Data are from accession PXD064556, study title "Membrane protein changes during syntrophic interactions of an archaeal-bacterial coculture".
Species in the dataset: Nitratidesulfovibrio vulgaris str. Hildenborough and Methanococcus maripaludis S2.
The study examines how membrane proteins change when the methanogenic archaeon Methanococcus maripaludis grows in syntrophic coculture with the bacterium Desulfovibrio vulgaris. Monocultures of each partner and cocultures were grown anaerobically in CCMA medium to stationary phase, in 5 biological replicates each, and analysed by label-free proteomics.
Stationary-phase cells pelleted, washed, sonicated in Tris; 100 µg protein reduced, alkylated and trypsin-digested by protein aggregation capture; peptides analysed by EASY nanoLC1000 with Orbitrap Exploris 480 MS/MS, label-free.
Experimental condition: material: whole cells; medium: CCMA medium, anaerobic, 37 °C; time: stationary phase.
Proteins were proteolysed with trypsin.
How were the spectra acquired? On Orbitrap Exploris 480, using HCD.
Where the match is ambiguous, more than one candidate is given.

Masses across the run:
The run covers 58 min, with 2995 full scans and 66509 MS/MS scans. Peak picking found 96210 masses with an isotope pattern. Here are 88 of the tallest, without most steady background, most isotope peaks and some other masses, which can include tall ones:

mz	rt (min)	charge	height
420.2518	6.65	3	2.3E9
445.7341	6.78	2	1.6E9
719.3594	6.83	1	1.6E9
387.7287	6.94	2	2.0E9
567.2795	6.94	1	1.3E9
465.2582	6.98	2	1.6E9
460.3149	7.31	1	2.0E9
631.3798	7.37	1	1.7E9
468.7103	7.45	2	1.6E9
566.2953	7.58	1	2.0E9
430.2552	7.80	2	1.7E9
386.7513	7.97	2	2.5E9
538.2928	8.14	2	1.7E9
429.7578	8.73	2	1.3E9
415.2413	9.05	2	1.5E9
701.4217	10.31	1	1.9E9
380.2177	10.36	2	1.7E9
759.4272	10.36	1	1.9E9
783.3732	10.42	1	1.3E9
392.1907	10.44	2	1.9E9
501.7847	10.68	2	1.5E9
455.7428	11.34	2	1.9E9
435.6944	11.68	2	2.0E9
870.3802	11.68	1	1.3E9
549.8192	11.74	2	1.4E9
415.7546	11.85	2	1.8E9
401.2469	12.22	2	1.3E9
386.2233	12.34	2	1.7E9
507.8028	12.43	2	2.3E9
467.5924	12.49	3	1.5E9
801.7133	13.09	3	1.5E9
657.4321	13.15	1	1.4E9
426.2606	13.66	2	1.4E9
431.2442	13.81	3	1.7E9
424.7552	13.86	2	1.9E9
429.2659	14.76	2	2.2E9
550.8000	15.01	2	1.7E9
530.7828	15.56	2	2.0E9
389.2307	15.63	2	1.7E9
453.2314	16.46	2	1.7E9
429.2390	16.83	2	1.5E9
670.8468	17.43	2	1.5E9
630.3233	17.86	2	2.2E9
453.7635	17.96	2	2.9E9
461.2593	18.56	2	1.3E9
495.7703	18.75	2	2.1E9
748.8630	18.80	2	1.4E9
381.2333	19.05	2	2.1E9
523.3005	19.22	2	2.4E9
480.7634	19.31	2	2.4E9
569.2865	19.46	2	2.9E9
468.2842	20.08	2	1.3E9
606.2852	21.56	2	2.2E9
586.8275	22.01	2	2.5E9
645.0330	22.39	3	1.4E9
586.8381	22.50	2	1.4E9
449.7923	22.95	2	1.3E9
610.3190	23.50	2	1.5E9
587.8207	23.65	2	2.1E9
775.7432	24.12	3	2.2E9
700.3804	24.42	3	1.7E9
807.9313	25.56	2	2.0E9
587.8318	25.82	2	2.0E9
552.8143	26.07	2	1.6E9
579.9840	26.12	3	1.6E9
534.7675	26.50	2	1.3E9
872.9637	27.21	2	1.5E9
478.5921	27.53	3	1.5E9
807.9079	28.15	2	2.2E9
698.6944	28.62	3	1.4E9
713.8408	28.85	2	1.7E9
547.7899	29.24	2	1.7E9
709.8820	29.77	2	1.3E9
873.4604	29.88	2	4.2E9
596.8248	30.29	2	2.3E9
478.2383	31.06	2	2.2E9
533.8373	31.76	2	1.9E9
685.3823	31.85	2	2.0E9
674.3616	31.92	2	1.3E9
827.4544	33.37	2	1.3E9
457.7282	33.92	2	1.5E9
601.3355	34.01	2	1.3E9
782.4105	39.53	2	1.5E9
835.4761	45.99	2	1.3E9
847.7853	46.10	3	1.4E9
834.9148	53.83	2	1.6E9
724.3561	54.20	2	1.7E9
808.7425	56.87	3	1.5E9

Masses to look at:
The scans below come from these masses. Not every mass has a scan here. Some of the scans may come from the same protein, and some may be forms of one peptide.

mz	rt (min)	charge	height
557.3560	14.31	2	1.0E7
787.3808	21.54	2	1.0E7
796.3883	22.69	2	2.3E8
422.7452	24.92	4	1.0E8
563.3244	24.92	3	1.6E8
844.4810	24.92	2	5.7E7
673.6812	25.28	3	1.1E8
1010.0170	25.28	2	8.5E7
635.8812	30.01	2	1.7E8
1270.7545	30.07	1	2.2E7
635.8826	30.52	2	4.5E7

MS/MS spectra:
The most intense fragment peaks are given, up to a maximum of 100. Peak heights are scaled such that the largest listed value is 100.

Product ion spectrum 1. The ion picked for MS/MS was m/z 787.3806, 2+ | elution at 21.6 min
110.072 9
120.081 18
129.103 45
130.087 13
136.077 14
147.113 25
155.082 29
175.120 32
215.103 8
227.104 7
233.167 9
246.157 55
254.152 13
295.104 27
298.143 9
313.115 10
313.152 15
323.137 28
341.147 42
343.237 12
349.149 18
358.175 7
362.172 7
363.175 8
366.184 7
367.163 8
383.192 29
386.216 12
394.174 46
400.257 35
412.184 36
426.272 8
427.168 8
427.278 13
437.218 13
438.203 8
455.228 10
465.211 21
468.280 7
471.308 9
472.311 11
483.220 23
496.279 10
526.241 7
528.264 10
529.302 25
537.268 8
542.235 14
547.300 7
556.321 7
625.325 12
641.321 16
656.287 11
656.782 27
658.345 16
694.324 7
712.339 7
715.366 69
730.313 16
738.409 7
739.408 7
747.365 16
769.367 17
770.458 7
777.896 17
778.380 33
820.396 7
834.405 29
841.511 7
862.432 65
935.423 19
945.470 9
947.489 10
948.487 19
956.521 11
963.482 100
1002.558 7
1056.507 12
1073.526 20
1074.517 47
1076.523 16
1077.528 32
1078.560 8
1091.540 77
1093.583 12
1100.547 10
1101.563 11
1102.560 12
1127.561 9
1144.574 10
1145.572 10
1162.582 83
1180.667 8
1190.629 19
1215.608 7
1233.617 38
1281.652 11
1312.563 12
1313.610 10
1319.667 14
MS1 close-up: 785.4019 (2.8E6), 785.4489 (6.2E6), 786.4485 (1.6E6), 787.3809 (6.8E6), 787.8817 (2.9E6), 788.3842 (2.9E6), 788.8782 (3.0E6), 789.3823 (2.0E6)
Likeliest peptide: DGS[Dehydrated]VAAQTFGEEGPVK
Chance of being right: 50%
Not ruled out: D[Dehydrated]GSVAAQTFGEEGPVK (35%)
The fragments leave the site open.
Protein: Iron-sulfur cluster carrier protein (DVU_2109, Q72A88, Nitratidesulfovibrio vulgaris)
Peak assignments (top candidate):
Imm-F: 120.081
y(1)-H2O: 129.103
y(1)-NH3: 130.087
y(1): 147.113
internal GP: 155.082
internal GPV: 254.152
a(4): 313.152
b(4)-H2O: 323.137
b(4): 341.147
y(3): 343.237
internal EGPV: 383.192
b(5)-H2O: 394.174
y(4): 400.257
b(5): 412.184
a(6): 455.228
b(6)-H2O: 465.211
b(6): 483.220
y(5): 529.302
y(10)-H2O 2+: 537.268
y(6)-NH3: 641.321
y(6): 658.345
b(8)-H2O: 694.324
y(7): 715.366
precursor-H2O 2+: 778.380
y(8): 862.432
y(9)-H2O: 945.470
y(9): 963.482
y(10)-H2O: 1073.526
y(10)-NH3: 1074.517
y(10): 1091.540
y(11)-H2O: 1144.574
y(11)-H2O isotope: 1145.572
y(11): 1162.582
y(12)-H2O: 1215.608
y(12): 1233.617

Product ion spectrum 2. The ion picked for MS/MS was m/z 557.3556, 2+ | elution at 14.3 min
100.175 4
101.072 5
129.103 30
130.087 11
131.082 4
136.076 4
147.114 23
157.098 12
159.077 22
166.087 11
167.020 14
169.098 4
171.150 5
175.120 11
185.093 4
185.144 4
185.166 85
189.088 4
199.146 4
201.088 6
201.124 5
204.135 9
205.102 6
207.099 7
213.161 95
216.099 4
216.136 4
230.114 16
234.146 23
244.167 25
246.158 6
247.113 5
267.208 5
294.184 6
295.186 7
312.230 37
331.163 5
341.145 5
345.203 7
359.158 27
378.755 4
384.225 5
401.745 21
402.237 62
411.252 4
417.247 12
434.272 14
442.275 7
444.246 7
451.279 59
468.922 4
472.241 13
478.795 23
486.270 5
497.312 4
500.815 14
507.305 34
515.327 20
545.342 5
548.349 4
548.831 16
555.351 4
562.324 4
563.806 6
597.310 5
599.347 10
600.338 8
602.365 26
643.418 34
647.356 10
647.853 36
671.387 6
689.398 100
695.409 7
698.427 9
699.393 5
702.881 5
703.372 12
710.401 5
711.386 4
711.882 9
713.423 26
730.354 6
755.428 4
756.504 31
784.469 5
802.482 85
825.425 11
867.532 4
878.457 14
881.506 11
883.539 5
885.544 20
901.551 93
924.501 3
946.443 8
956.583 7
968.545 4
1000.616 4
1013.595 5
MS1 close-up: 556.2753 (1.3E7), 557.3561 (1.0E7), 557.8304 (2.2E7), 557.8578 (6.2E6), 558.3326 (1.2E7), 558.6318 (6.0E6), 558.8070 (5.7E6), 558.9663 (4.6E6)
Likeliest peptide: LVVLSGKGGVGK
Chance of being right: 99%
Protein: Iron-sulfur cluster carrier protein (DVU_2109, Q72A88, Nitratidesulfovibrio vulgaris)
Peak assignments:
y(1)-H2O: 129.103
y(1)-NH3: 130.087
y(1): 147.114
internal GV: 157.098
internal VV-CO: 171.150
a(2): 185.166
internal VV: 199.146
internal LS: 201.124
y(2): 204.135
b(2): 213.161
b(3): 312.230
y(8) 2+: 345.203
y(9) 2+: 401.745
y(5): 417.247
y(10)-H2O 2+: 442.275
y(10) 2+: 451.279
y(11) 2+: 500.815
y(6): 545.342
precursor-H2O 2+: 548.349
y(7): 602.365
y(8)-H2O: 671.387
y(8): 689.398
y(9)-H2O: 784.469
y(9): 802.482
y(10)-H2O: 883.539
y(10): 901.551
y(11): 1000.616
Probable second peptide in the scan: TGAEIKIPASK, charge 2, m/z 557.83; its peaks: b(2) 159.077, b(3) 230.114, y(2) 234.146, b(4) 359.158, y(4) 402.237, b(5) 472.241, b(6) 600.338, y(6) 643.418, b(7) 713.423, y(7) 756.504, y(8) 885.544, y(9) 956.583, b(10) 968.545

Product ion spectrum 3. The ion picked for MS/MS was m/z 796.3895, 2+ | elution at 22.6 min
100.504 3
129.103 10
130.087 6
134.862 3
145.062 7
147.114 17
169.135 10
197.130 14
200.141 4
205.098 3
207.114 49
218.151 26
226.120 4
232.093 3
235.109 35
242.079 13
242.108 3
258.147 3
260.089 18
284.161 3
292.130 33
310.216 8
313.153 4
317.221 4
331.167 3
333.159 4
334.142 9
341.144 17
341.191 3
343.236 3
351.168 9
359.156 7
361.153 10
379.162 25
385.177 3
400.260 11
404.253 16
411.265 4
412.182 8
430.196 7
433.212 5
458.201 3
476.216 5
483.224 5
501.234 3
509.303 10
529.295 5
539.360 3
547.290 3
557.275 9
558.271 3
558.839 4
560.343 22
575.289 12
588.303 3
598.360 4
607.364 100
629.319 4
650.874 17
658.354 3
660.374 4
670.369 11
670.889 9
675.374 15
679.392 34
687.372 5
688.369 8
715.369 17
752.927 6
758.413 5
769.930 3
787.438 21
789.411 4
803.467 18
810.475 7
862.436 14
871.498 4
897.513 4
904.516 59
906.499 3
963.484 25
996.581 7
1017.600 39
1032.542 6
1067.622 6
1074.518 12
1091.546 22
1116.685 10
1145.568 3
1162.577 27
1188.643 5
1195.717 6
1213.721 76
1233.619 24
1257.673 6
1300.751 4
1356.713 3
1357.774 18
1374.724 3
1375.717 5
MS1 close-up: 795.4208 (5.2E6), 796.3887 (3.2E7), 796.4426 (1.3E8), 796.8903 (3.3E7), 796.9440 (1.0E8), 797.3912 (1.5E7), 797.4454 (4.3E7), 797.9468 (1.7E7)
Likeliest peptide: DGSVAAQTFGEEGPVK
Chance of being right: 99%
Protein: Iron-sulfur cluster carrier protein (DVU_2109, Q72A88, Nitratidesulfovibrio vulgaris)
Peak assignments:
y(1)-H2O: 129.103
y(1)-NH3: 130.087
a(2): 145.062
y(1): 147.114
a(3): 232.093
b(3)-H2O: 242.079
internal SVA: 258.147
b(3): 260.089
internal FGE: 334.142
b(4)-H2O: 341.144
y(3): 343.236
b(4): 359.156
y(4): 400.260
b(5)-H2O: 412.182
b(5): 430.196
b(6)-H2O: 483.224
b(6): 501.234
y(5): 529.295
y(7): 715.369
y(8): 862.436
y(9): 963.484
y(10)-NH3: 1074.518
y(10): 1091.546
y(11)-NH3: 1145.568
y(11): 1162.577
y(12): 1233.619

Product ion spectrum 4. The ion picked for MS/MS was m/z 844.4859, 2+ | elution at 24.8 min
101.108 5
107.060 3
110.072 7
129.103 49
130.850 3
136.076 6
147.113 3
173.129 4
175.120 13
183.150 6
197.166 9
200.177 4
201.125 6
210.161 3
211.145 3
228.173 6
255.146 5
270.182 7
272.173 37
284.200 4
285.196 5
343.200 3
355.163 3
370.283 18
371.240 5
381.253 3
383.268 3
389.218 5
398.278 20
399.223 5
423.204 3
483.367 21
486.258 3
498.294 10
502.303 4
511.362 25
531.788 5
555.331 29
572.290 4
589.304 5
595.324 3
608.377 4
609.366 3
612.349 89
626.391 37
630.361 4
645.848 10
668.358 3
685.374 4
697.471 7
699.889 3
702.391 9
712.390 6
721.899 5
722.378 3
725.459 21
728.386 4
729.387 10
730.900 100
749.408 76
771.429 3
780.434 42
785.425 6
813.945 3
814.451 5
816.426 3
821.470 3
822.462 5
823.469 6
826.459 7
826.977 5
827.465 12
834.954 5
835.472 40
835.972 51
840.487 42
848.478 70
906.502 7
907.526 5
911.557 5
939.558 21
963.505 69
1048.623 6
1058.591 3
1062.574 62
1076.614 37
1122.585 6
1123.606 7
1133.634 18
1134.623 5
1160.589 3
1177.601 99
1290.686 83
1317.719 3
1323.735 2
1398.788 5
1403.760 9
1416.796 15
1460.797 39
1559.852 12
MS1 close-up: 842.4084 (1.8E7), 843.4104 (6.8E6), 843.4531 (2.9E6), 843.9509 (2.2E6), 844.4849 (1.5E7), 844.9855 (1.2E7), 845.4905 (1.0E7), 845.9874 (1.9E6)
Likeliest peptide: KVGLLDVDVHGPSVPR
Chance of being right: 99%
Protein: Iron-sulfur cluster carrier protein (DVU_2109, Q72A88, Nitratidesulfovibrio vulgaris)
Peak assignments:
a(1): 101.108
Imm-H: 110.072
y(1): 175.120
a(2): 200.177
b(2)-H2O: 210.161
b(2)-NH3: 211.145
b(2): 228.173
y(2)-NH3: 255.146
internal VGL: 270.182
y(2): 272.173
internal GLL: 284.200
b(3): 285.196
a(4): 370.283
y(3): 371.240
b(4)-NH3: 381.253
internal VGLL: 383.268
b(4): 398.278
internal GLLD: 399.223
a(5): 483.367
b(5): 511.362
y(10) 2+: 531.788
y(5): 555.331
y(11) 2+: 589.304
y(6)-NH3: 595.324
b(6)-H2O: 608.377
b(6)-NH3: 609.366
y(6): 612.349
b(6): 626.391
y(12) 2+: 645.848
b(14)-H2O 2+: 699.889
y(13) 2+: 702.391
y(14)-H2O 2+: 721.899
b(7): 725.459
y(14) 2+: 730.900
y(7): 749.408
y(15)-H2O 2+: 771.429
y(15) 2+: 780.434
precursor-H2O 2+: 835.472
precursor-NH3 2+: 835.972
b(8): 840.487
y(8): 848.478
a(9): 911.557
b(9): 939.558
y(9): 963.505
a(10): 1048.623
y(10): 1062.574
b(10): 1076.614
b(11): 1133.634
y(11): 1177.601
y(12): 1290.686
b(13): 1317.719
b(14)-H2O: 1398.788
y(13): 1403.760
b(14): 1416.796
y(14): 1460.797
y(15): 1559.852

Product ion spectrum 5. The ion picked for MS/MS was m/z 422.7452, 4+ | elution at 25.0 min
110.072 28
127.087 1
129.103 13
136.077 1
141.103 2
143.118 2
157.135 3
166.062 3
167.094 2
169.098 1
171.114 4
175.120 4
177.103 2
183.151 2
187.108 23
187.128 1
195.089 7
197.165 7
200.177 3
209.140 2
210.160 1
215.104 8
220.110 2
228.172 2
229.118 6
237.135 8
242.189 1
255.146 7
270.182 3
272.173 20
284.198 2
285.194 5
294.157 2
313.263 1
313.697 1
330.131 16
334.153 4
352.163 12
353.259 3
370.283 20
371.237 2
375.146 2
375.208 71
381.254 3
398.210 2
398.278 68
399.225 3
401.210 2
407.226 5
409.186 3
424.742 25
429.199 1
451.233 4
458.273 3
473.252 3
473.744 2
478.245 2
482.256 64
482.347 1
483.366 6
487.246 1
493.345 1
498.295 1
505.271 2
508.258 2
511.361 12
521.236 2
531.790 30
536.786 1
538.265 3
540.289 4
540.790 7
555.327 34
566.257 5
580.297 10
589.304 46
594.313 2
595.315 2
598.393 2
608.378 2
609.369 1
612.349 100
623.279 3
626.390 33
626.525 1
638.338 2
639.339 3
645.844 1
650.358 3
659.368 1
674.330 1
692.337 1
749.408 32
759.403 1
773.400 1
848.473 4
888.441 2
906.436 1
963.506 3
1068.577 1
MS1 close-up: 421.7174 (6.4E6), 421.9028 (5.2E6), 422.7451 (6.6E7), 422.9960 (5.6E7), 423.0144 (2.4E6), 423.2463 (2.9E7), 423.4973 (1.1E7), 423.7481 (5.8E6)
Same neutral mass as scan 4, at another charge and at about the same time. Recurring here: scan 4's y(5), y(6), y(7), y(8), y(9), y(10) 2+, y(11) 2+ and y(12) 2+.
Likeliest peptide: KVGLLDVDVHGPSVPR
Chance of being right: 99%
Protein: Iron-sulfur cluster carrier protein (DVU_2109, Q72A88, Nitratidesulfovibrio vulgaris)
Peak assignments:
Imm-H: 110.072
internal GL-CO: 143.118
internal HG-CO: 167.094
internal SV-H2O: 169.098
internal GL: 171.114
y(1): 175.120
internal SV: 187.108
internal HG: 195.089
a(2): 200.177
internal VH-CO: 209.140
b(2)-H2O: 210.160
internal DV: 215.104
b(2): 228.172
internal LD: 229.118
internal VH: 237.135
y(2)-NH3: 255.146
internal VGL: 270.182
y(2): 272.173
internal GLL: 284.198
b(3): 285.194
internal VHG: 294.157
b(6) 2+: 313.697
internal DVD: 330.131
internal DVH: 352.163
a(4): 370.283
y(3): 371.237
y(7) 2+: 375.208
b(4)-NH3: 381.254
b(4): 398.278
internal GLLD: 399.225
internal DVHG: 409.186
y(8) 2+: 424.742
internal DVDV: 429.199
internal VDVH: 451.233
y(4): 458.273
y(9)-H2O 2+: 473.252
y(9)-NH3 2+: 473.744
y(9) 2+: 482.256
a(5): 483.366
b(5): 511.361
y(10) 2+: 531.790
y(5): 555.327
y(11)-H2O 2+: 580.297
y(11) 2+: 589.304
a(6): 598.393
b(6)-H2O: 608.378
b(6)-NH3: 609.369
y(6): 612.349
b(6): 626.390
y(12) 2+: 645.844
b(13)-H2O 2+: 650.358
b(13) 2+: 659.368
y(7): 749.408
y(8): 848.473
y(9): 963.506

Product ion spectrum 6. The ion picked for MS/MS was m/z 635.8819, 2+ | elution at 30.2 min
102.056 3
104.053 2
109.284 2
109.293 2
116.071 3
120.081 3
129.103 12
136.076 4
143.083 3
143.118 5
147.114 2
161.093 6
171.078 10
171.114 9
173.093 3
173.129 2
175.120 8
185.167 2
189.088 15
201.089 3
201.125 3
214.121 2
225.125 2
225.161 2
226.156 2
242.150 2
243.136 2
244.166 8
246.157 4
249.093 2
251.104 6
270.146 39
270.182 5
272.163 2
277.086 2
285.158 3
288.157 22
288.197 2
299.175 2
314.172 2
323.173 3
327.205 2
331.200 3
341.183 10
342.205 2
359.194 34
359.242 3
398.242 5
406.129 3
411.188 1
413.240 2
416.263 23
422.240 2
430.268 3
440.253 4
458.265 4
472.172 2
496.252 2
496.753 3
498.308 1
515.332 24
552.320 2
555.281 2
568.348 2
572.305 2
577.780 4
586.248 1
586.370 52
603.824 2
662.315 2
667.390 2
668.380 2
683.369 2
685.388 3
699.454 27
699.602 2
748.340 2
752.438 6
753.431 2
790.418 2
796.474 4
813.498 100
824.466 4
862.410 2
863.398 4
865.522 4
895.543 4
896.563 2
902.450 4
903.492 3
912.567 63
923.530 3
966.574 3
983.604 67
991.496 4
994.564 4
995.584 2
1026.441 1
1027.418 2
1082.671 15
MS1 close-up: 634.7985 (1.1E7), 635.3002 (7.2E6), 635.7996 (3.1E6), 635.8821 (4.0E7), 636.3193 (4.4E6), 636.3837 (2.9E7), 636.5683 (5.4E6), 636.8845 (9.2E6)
Likeliest peptide: STVAVNLAVGLAR
Chance of being right: 99%
Protein: Iron-sulfur cluster carrier protein (DVU_2109, Q72A88, Nitratidesulfovibrio vulgaris)
Peak assignments:
internal VA-CO: 143.118
a(2): 161.093
b(2)-H2O: 171.078
internal VA: 171.114
internal TV-CO: 173.129
y(1): 175.120
b(2): 189.088
internal TV: 201.125
internal VN: 214.121
internal GLA: 242.150
y(2): 246.157
b(3)-H2O: 270.146
internal VAV: 270.182
internal TVA: 272.163
internal AVN: 285.158
b(3): 288.157
internal NLA: 299.175
internal VNL: 327.205
a(4): 331.200
b(4)-H2O: 341.183
b(4): 359.194
y(3): 359.242
internal AVNL: 398.242
y(4): 416.263
a(5): 430.268
b(5)-H2O: 440.253
b(5): 458.265
y(5)-NH3: 498.308
y(5): 515.332
b(6)-NH3: 555.281
b(6): 572.305
y(6): 586.370
b(7): 685.388
y(7): 699.454
y(8)-NH3: 796.474
y(8): 813.498
y(9)-NH3: 895.543
y(9): 912.567
y(10)-NH3: 966.574
y(10): 983.604
y(11): 1082.671

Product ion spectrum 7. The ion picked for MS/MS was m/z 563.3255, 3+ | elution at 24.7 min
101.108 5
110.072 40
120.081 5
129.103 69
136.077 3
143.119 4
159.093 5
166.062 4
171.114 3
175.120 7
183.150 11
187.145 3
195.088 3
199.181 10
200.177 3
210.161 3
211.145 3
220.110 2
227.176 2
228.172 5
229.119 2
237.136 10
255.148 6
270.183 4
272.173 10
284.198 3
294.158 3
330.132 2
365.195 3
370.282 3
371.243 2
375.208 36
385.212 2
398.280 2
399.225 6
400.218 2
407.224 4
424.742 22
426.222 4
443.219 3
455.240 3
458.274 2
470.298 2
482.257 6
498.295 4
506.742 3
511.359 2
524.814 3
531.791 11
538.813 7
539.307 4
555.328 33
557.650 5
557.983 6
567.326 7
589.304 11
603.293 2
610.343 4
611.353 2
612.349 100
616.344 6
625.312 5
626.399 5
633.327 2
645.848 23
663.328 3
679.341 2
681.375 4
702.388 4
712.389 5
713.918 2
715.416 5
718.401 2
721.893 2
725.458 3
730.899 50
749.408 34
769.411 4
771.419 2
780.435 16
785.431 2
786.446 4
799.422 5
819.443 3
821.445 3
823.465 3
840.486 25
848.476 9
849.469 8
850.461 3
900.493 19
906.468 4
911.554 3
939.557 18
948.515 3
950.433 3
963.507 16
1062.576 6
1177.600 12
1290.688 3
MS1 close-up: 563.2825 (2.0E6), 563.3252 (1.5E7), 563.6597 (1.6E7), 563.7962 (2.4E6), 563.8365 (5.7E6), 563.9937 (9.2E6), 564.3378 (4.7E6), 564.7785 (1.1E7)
Same neutral mass as scan 4, in a different charge state and at about the same time. The peaks in common include scan 4's y(10) 2+, y(11), y(11) 2+, y(12), y(12) 2+, y(13) 2+, y(14) 2+ and y(15) 2+.
Likeliest peptide: KVGLLDVDVHGPSVPR
Chance of being right: 99%
Protein: Iron-sulfur cluster carrier protein (DVU_2109, Q72A88, Nitratidesulfovibrio vulgaris)
Peak assignments:
a(1): 101.108
Imm-H: 110.072
internal GL-CO: 143.119
internal GL: 171.114
y(1): 175.120
internal HG: 195.088
a(2): 200.177
b(2)-H2O: 210.161
b(2)-NH3: 211.145
b(2): 228.172
internal LD: 229.119
internal VH: 237.136
y(2)-NH3: 255.148
internal VGL: 270.183
y(2): 272.173
internal GLL: 284.198
internal VHG: 294.158
internal DVD: 330.132
a(4): 370.282
y(3): 371.243
y(7) 2+: 375.208
b(4): 398.280
internal GLLD: 399.225
y(8) 2+: 424.742
internal LDVD: 443.219
y(4): 458.274
y(9) 2+: 482.257
b(5): 511.359
y(10) 2+: 531.791
b(10) 2+: 538.813
y(5): 555.328
precursor-NH3 3+: 557.650
precursor-NH3 3+ isotope: 557.983
b(11) 2+: 567.326
y(11) 2+: 589.304
y(6): 612.349
y(12) 2+: 645.848
y(13) 2+: 702.388
y(14)-H2O 2+: 721.893
b(7): 725.458
y(14) 2+: 730.899
y(7): 749.408
y(15) 2+: 780.435
b(8)-NH3: 823.465
b(8): 840.486
y(8): 848.476
b(9): 939.557
y(9): 963.507
y(10): 1062.576
y(11): 1177.600
y(12): 1290.688
Probable second peptide in the scan: LINAVENVVR, charge 2, m/z 563.84; its peaks: b(2) 227.176, y(5) 616.344, y(6) 715.416, y(7) 786.446, y(8) 900.493

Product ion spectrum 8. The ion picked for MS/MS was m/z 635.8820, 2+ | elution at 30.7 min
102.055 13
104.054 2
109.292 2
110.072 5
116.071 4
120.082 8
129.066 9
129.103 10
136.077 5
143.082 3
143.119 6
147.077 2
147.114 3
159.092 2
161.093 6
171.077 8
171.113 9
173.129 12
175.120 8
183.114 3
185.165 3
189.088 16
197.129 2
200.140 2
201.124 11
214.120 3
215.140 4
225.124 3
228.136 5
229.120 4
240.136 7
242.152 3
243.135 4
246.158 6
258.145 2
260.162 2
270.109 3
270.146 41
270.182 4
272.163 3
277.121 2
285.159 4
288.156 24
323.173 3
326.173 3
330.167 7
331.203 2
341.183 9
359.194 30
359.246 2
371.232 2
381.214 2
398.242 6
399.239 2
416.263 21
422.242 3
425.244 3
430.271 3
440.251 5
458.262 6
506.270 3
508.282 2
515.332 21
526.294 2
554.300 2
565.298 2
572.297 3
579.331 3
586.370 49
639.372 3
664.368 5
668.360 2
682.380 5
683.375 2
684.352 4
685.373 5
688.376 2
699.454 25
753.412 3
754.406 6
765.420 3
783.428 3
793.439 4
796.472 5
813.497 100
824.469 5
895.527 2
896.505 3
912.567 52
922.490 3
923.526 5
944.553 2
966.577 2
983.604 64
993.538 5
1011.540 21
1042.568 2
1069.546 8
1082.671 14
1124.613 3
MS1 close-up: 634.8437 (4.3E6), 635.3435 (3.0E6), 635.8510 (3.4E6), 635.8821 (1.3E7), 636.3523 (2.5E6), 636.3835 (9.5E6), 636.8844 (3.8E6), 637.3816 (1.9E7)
Same precursor as scan 6. Recurring here: that scan's y(4), y(5), y(6), y(7), y(8), y(9), y(10) and y(11).
Likeliest peptide: STVAVNLAVGLAR
Chance of being right: 99%
Protein: Iron-sulfur cluster carrier protein (DVU_2109, Q72A88, Nitratidesulfovibrio vulgaris)
Peak assignments:
internal VA-CO: 143.119
a(2): 161.093
b(2)-H2O: 171.077
internal VA: 171.113
internal TV-CO: 173.129
y(1): 175.120
internal TV-H2O: 183.114
b(2): 189.088
internal NL-CO: 200.140
internal TV: 201.124
internal VN: 214.120
internal NL: 228.136
internal GLA: 242.152
y(2): 246.158
a(3): 260.162
b(3)-H2O: 270.146
internal VAV: 270.182
internal TVA: 272.163
internal AVN: 285.159
b(3): 288.156
b(4)-H2O: 341.183
b(4): 359.194
y(3): 359.246
internal TVAV: 371.232
internal AVNL: 398.242
y(4)-NH3: 399.239
y(4): 416.263
a(5): 430.271
b(5)-H2O: 440.251
b(5): 458.262
y(5): 515.332
b(6)-H2O: 554.300
y(6): 586.370
b(7)-NH3: 668.360
y(7): 699.454
y(8)-NH3: 796.472
y(8): 813.497
y(9): 912.567
y(10)-NH3: 966.577
y(10): 983.604
y(11): 1082.671

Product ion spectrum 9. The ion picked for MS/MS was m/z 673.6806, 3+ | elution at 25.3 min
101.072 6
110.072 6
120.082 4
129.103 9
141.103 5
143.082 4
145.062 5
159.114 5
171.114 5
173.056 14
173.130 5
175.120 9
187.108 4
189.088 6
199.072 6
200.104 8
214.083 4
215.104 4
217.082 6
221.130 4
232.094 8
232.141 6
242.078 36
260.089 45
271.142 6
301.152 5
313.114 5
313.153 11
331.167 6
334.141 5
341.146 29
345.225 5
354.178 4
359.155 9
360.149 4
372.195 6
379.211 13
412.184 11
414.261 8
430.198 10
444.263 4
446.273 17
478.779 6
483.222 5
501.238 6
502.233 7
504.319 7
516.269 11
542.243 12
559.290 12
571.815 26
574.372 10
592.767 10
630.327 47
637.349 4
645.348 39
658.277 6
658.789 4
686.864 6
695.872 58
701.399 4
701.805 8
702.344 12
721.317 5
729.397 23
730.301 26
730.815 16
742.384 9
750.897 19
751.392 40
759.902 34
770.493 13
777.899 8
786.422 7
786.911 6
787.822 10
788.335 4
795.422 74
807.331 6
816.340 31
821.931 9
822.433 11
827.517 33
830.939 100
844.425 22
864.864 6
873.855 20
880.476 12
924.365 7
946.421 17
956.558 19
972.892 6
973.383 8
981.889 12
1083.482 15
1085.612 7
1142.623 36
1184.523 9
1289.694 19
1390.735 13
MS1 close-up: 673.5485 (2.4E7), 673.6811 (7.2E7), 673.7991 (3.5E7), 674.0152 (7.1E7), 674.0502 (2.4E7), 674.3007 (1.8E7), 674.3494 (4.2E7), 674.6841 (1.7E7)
Against scan 3, the neutral mass is about 427.26 Da heavier. Recurring here: scan 3's b(3), b(4), b(5) and b(6). Moved by the same mass: that scan's y(1) to 574.372 (y(5) here), y(3) to 770.493 (y(7) here), y(4) to 827.517 (y(8) here), y(5) to 956.558 (y(9) here), y(7) to 1142.623 (y(11) here).
Likeliest peptide: DGSVAAQTFGEEGPVKTLGR
Chance of being right: 99%
Protein: Iron-sulfur cluster carrier protein (DVU_2109, Q72A88, Nitratidesulfovibrio vulgaris)
Peak assignments:
Imm-Q: 101.072
Imm-F: 120.082
internal AA: 143.082
a(2): 145.062
internal SV-CO: 159.114
internal VA: 171.114
b(2): 173.056
y(1): 175.120
internal SV: 187.108
internal AQ: 200.104
a(3): 232.094
y(2): 232.141
b(3)-H2O: 242.078
b(3): 260.089
internal AAQ: 271.142
internal AQT: 301.152
internal FGE: 334.141
b(4)-H2O: 341.146
y(3): 345.225
b(4): 359.155
b(5)-H2O: 412.184
y(8) 2+: 414.261
b(5): 430.198
y(4): 446.273
y(9) 2+: 478.779
b(6)-H2O: 483.222
b(6): 501.238
y(11) 2+: 571.815
y(5): 574.372
y(12) 2+: 645.348
y(13)-H2O 2+: 686.864
y(13) 2+: 695.872
y(14)-H2O 2+: 750.897
y(14)-NH3 2+: 751.392
y(14) 2+: 759.902
y(7): 770.493
y(15)-H2O 2+: 786.422
y(15)-NH3 2+: 786.911
y(15) 2+: 795.422
y(16)-H2O 2+: 821.931
y(16)-NH3 2+: 822.433
y(8): 827.517
y(16) 2+: 830.939
y(17) 2+: 880.476
y(9): 956.558
y(10): 1085.612
y(11): 1142.623
y(12): 1289.694
y(13): 1390.735
Probable second peptide in the scan: KPAFDAVDTDGDGSMTHDEWHGFR, charge 4, m/z 673.55; its peaks: y(3) 379.211, b(4) 444.263, y(4) 516.269, b(5) 559.290, b(6) 630.327, b(7) 729.397, b(8) 844.425, y(7) 946.421, y(8) 1083.482, y(9) 1184.523

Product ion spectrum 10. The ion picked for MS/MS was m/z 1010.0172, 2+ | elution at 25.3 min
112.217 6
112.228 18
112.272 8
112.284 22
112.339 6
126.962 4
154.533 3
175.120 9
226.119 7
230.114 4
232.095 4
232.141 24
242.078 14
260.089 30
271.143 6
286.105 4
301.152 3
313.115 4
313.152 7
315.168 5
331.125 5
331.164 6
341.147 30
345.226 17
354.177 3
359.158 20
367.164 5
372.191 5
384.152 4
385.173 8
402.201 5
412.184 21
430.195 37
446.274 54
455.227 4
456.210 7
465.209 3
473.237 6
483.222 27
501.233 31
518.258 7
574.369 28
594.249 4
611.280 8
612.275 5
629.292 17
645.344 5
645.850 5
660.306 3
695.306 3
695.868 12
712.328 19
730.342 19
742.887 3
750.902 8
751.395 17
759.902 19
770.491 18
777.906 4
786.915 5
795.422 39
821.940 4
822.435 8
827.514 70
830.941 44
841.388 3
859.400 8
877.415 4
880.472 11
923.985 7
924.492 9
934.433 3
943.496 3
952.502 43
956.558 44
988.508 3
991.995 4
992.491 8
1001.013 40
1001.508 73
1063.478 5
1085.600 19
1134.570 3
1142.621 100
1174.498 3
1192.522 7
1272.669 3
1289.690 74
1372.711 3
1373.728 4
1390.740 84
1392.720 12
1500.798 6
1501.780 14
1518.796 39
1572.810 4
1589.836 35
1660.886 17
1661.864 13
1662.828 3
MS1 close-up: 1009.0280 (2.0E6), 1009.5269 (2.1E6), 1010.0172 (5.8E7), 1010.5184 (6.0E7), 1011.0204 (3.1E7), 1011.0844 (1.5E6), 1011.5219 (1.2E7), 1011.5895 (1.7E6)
Same neutral mass as scan 9, in a different charge state and at about the same time. The peaks in common include scan 9's y(12), y(12) 2+, y(13), y(13) 2+, y(14) 2+, y(15) 2+, y(16) 2+ and y(17) 2+.
Likeliest peptide: DGSVAAQTFGEEGPVKTLGR
Chance of being right: 99%
Protein: Iron-sulfur cluster carrier protein (DVU_2109, Q72A88, Nitratidesulfovibrio vulgaris)
Peak assignments:
y(1): 175.120
internal QT: 230.114
a(3): 232.095
y(2): 232.141
b(3)-H2O: 242.078
b(3): 260.089
internal AAQ: 271.143
internal AQT: 301.152
internal GSVA: 315.168
a(4): 331.164
b(4)-H2O: 341.147
y(3): 345.226
b(4): 359.158
internal AAQT: 372.191
a(5): 402.201
b(5)-H2O: 412.184
b(5): 430.195
y(4): 446.274
a(6): 473.237
b(6)-H2O: 483.222
b(6): 501.233
y(5): 574.369
b(7)-H2O: 611.280
b(7): 629.292
y(12) 2+: 645.344
y(12) 2+ isotope: 645.850
y(13) 2+: 695.868
b(8)-H2O: 712.328
b(8): 730.342
y(14)-H2O 2+: 750.902
y(14)-NH3 2+: 751.395
y(14) 2+: 759.902
y(7): 770.491
y(15)-NH3 2+: 786.915
y(15) 2+: 795.422
y(16)-H2O 2+: 821.940
y(16)-NH3 2+: 822.435
y(8): 827.514
y(16) 2+: 830.941
b(9)-H2O: 859.400
b(9): 877.415
y(17) 2+: 880.472
y(18) 2+: 923.985
y(18) 2+ isotope: 924.492
b(10): 934.433
y(19)-H2O 2+: 943.496
y(19) 2+: 952.502
y(9): 956.558
precursor-H2O 2+: 1001.013
precursor-NH3 2+: 1001.508
b(11): 1063.478
y(10): 1085.600
y(11): 1142.621
b(12)-H2O: 1174.498
b(12): 1192.522
y(12)-NH3: 1272.669
y(12): 1289.690
y(13): 1390.740
y(14)-H2O: 1500.798
y(14)-NH3: 1501.780
y(14): 1518.796
y(15)-NH3: 1572.810
y(15): 1589.836
y(16): 1660.886

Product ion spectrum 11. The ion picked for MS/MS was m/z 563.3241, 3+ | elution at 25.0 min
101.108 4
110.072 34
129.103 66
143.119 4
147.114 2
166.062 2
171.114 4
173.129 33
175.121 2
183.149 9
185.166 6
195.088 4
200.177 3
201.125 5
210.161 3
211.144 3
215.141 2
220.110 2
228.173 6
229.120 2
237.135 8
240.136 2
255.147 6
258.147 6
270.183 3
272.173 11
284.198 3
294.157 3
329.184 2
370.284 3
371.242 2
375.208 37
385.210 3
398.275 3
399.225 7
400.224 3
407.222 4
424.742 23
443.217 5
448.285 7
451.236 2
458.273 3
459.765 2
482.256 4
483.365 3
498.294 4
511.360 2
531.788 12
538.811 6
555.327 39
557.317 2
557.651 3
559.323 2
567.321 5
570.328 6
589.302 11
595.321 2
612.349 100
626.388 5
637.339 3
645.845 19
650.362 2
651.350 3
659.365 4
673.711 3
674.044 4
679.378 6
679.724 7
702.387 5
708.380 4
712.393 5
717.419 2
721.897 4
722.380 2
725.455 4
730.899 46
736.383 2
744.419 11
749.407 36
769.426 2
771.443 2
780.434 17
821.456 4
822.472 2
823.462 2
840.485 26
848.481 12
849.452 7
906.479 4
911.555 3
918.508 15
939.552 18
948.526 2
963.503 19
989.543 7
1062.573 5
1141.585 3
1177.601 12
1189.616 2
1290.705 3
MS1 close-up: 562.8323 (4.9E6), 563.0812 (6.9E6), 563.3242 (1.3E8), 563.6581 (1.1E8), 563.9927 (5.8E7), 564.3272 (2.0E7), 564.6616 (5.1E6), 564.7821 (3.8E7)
The same neutral mass as scan 5, in a different charge state and at about the same time. The peaks in common include that scan's y(7) 2+, y(8), y(8) 2+, y(9), y(9) 2+, y(10) 2+, y(11) 2+ and y(12) 2+.
Likeliest peptide: KVGLLDVDVHGPSVPR
Chance of being right: 99%
Protein: Iron-sulfur cluster carrier protein (DVU_2109, Q72A88, Nitratidesulfovibrio vulgaris)
Peak assignments:
a(1): 101.108
Imm-H: 110.072
internal GL-CO: 143.119
internal GL: 171.114
y(1): 175.121
internal HG: 195.088
a(2): 200.177
internal LD-CO: 201.125
b(2)-H2O: 210.161
b(2)-NH3: 211.144
b(2): 228.173
internal LD: 229.120
internal VH: 237.135
y(2)-NH3: 255.147
internal VGL: 270.183
y(2): 272.173
internal GLL: 284.198
internal VHG: 294.157
a(4): 370.284
y(3): 371.242
y(7) 2+: 375.208
b(4): 398.275
internal GLLD: 399.225
y(8) 2+: 424.742
internal LDVD: 443.217
y(4): 458.273
y(9) 2+: 482.256
a(5): 483.365
b(5): 511.360
y(10) 2+: 531.788
b(10) 2+: 538.811
y(5): 555.327
precursor-H2O 3+: 557.317
precursor-NH3 3+: 557.651
b(11) 2+: 567.321
y(11) 2+: 589.302
y(6)-NH3: 595.321
y(6): 612.349
b(6): 626.388
y(12) 2+: 645.845
b(13)-H2O 2+: 650.362
b(13) 2+: 659.365
y(13) 2+: 702.387
y(14)-H2O 2+: 721.897
y(14)-NH3 2+: 722.380
b(7): 725.455
y(14) 2+: 730.899
y(7): 749.407
y(15) 2+: 780.434
b(8)-H2O: 822.472
b(8)-NH3: 823.462
b(8): 840.485
y(8): 848.481
a(9): 911.555
b(9): 939.552
y(9): 963.503
y(10): 1062.573
y(11): 1177.601

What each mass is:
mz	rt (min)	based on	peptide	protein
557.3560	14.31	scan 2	LVVLSGKGGVGK	Iron-sulfur cluster carrier protein (Q72A88)
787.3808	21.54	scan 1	DGS[Dehydrated]VAAQTFGEEGPVK (site uncertain)	Iron-sulfur cluster carrier protein (Q72A88)
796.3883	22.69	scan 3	DGSVAAQTFGEEGPVK	Iron-sulfur cluster carrier protein (Q72A88)
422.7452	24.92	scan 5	KVGLLDVDVHGPSVPR	Iron-sulfur cluster carrier protein (Q72A88)
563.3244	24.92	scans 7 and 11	KVGLLDVDVHGPSVPR	Iron-sulfur cluster carrier protein (Q72A88)
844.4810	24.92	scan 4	KVGLLDVDVHGPSVPR	Iron-sulfur cluster carrier protein (Q72A88)
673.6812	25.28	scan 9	DGSVAAQTFGEEGPVKTLGR	Iron-sulfur cluster carrier protein (Q72A88)
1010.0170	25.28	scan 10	DGSVAAQTFGEEGPVKTLGR	Iron-sulfur cluster carrier protein (Q72A88)
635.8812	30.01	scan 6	STVAVNLAVGLAR	Iron-sulfur cluster carrier protein (Q72A88)
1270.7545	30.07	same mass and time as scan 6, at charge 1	STVAVNLAVGLAR	Iron-sulfur cluster carrier protein (Q72A88)
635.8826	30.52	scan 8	STVAVNLAVGLAR	Iron-sulfur cluster carrier protein (Q72A88)

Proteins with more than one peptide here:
- Scans 1, 2, 3, 4, 5, 6, 7, 8, 9, 10 and 11: 5 peptides of Iron-sulfur cluster carrier protein (DVU_2109, Q72A88, Nitratidesulfovibrio vulgaris). These scans cover residues 54-73, 78-102 and 106-121 of its 487 residues.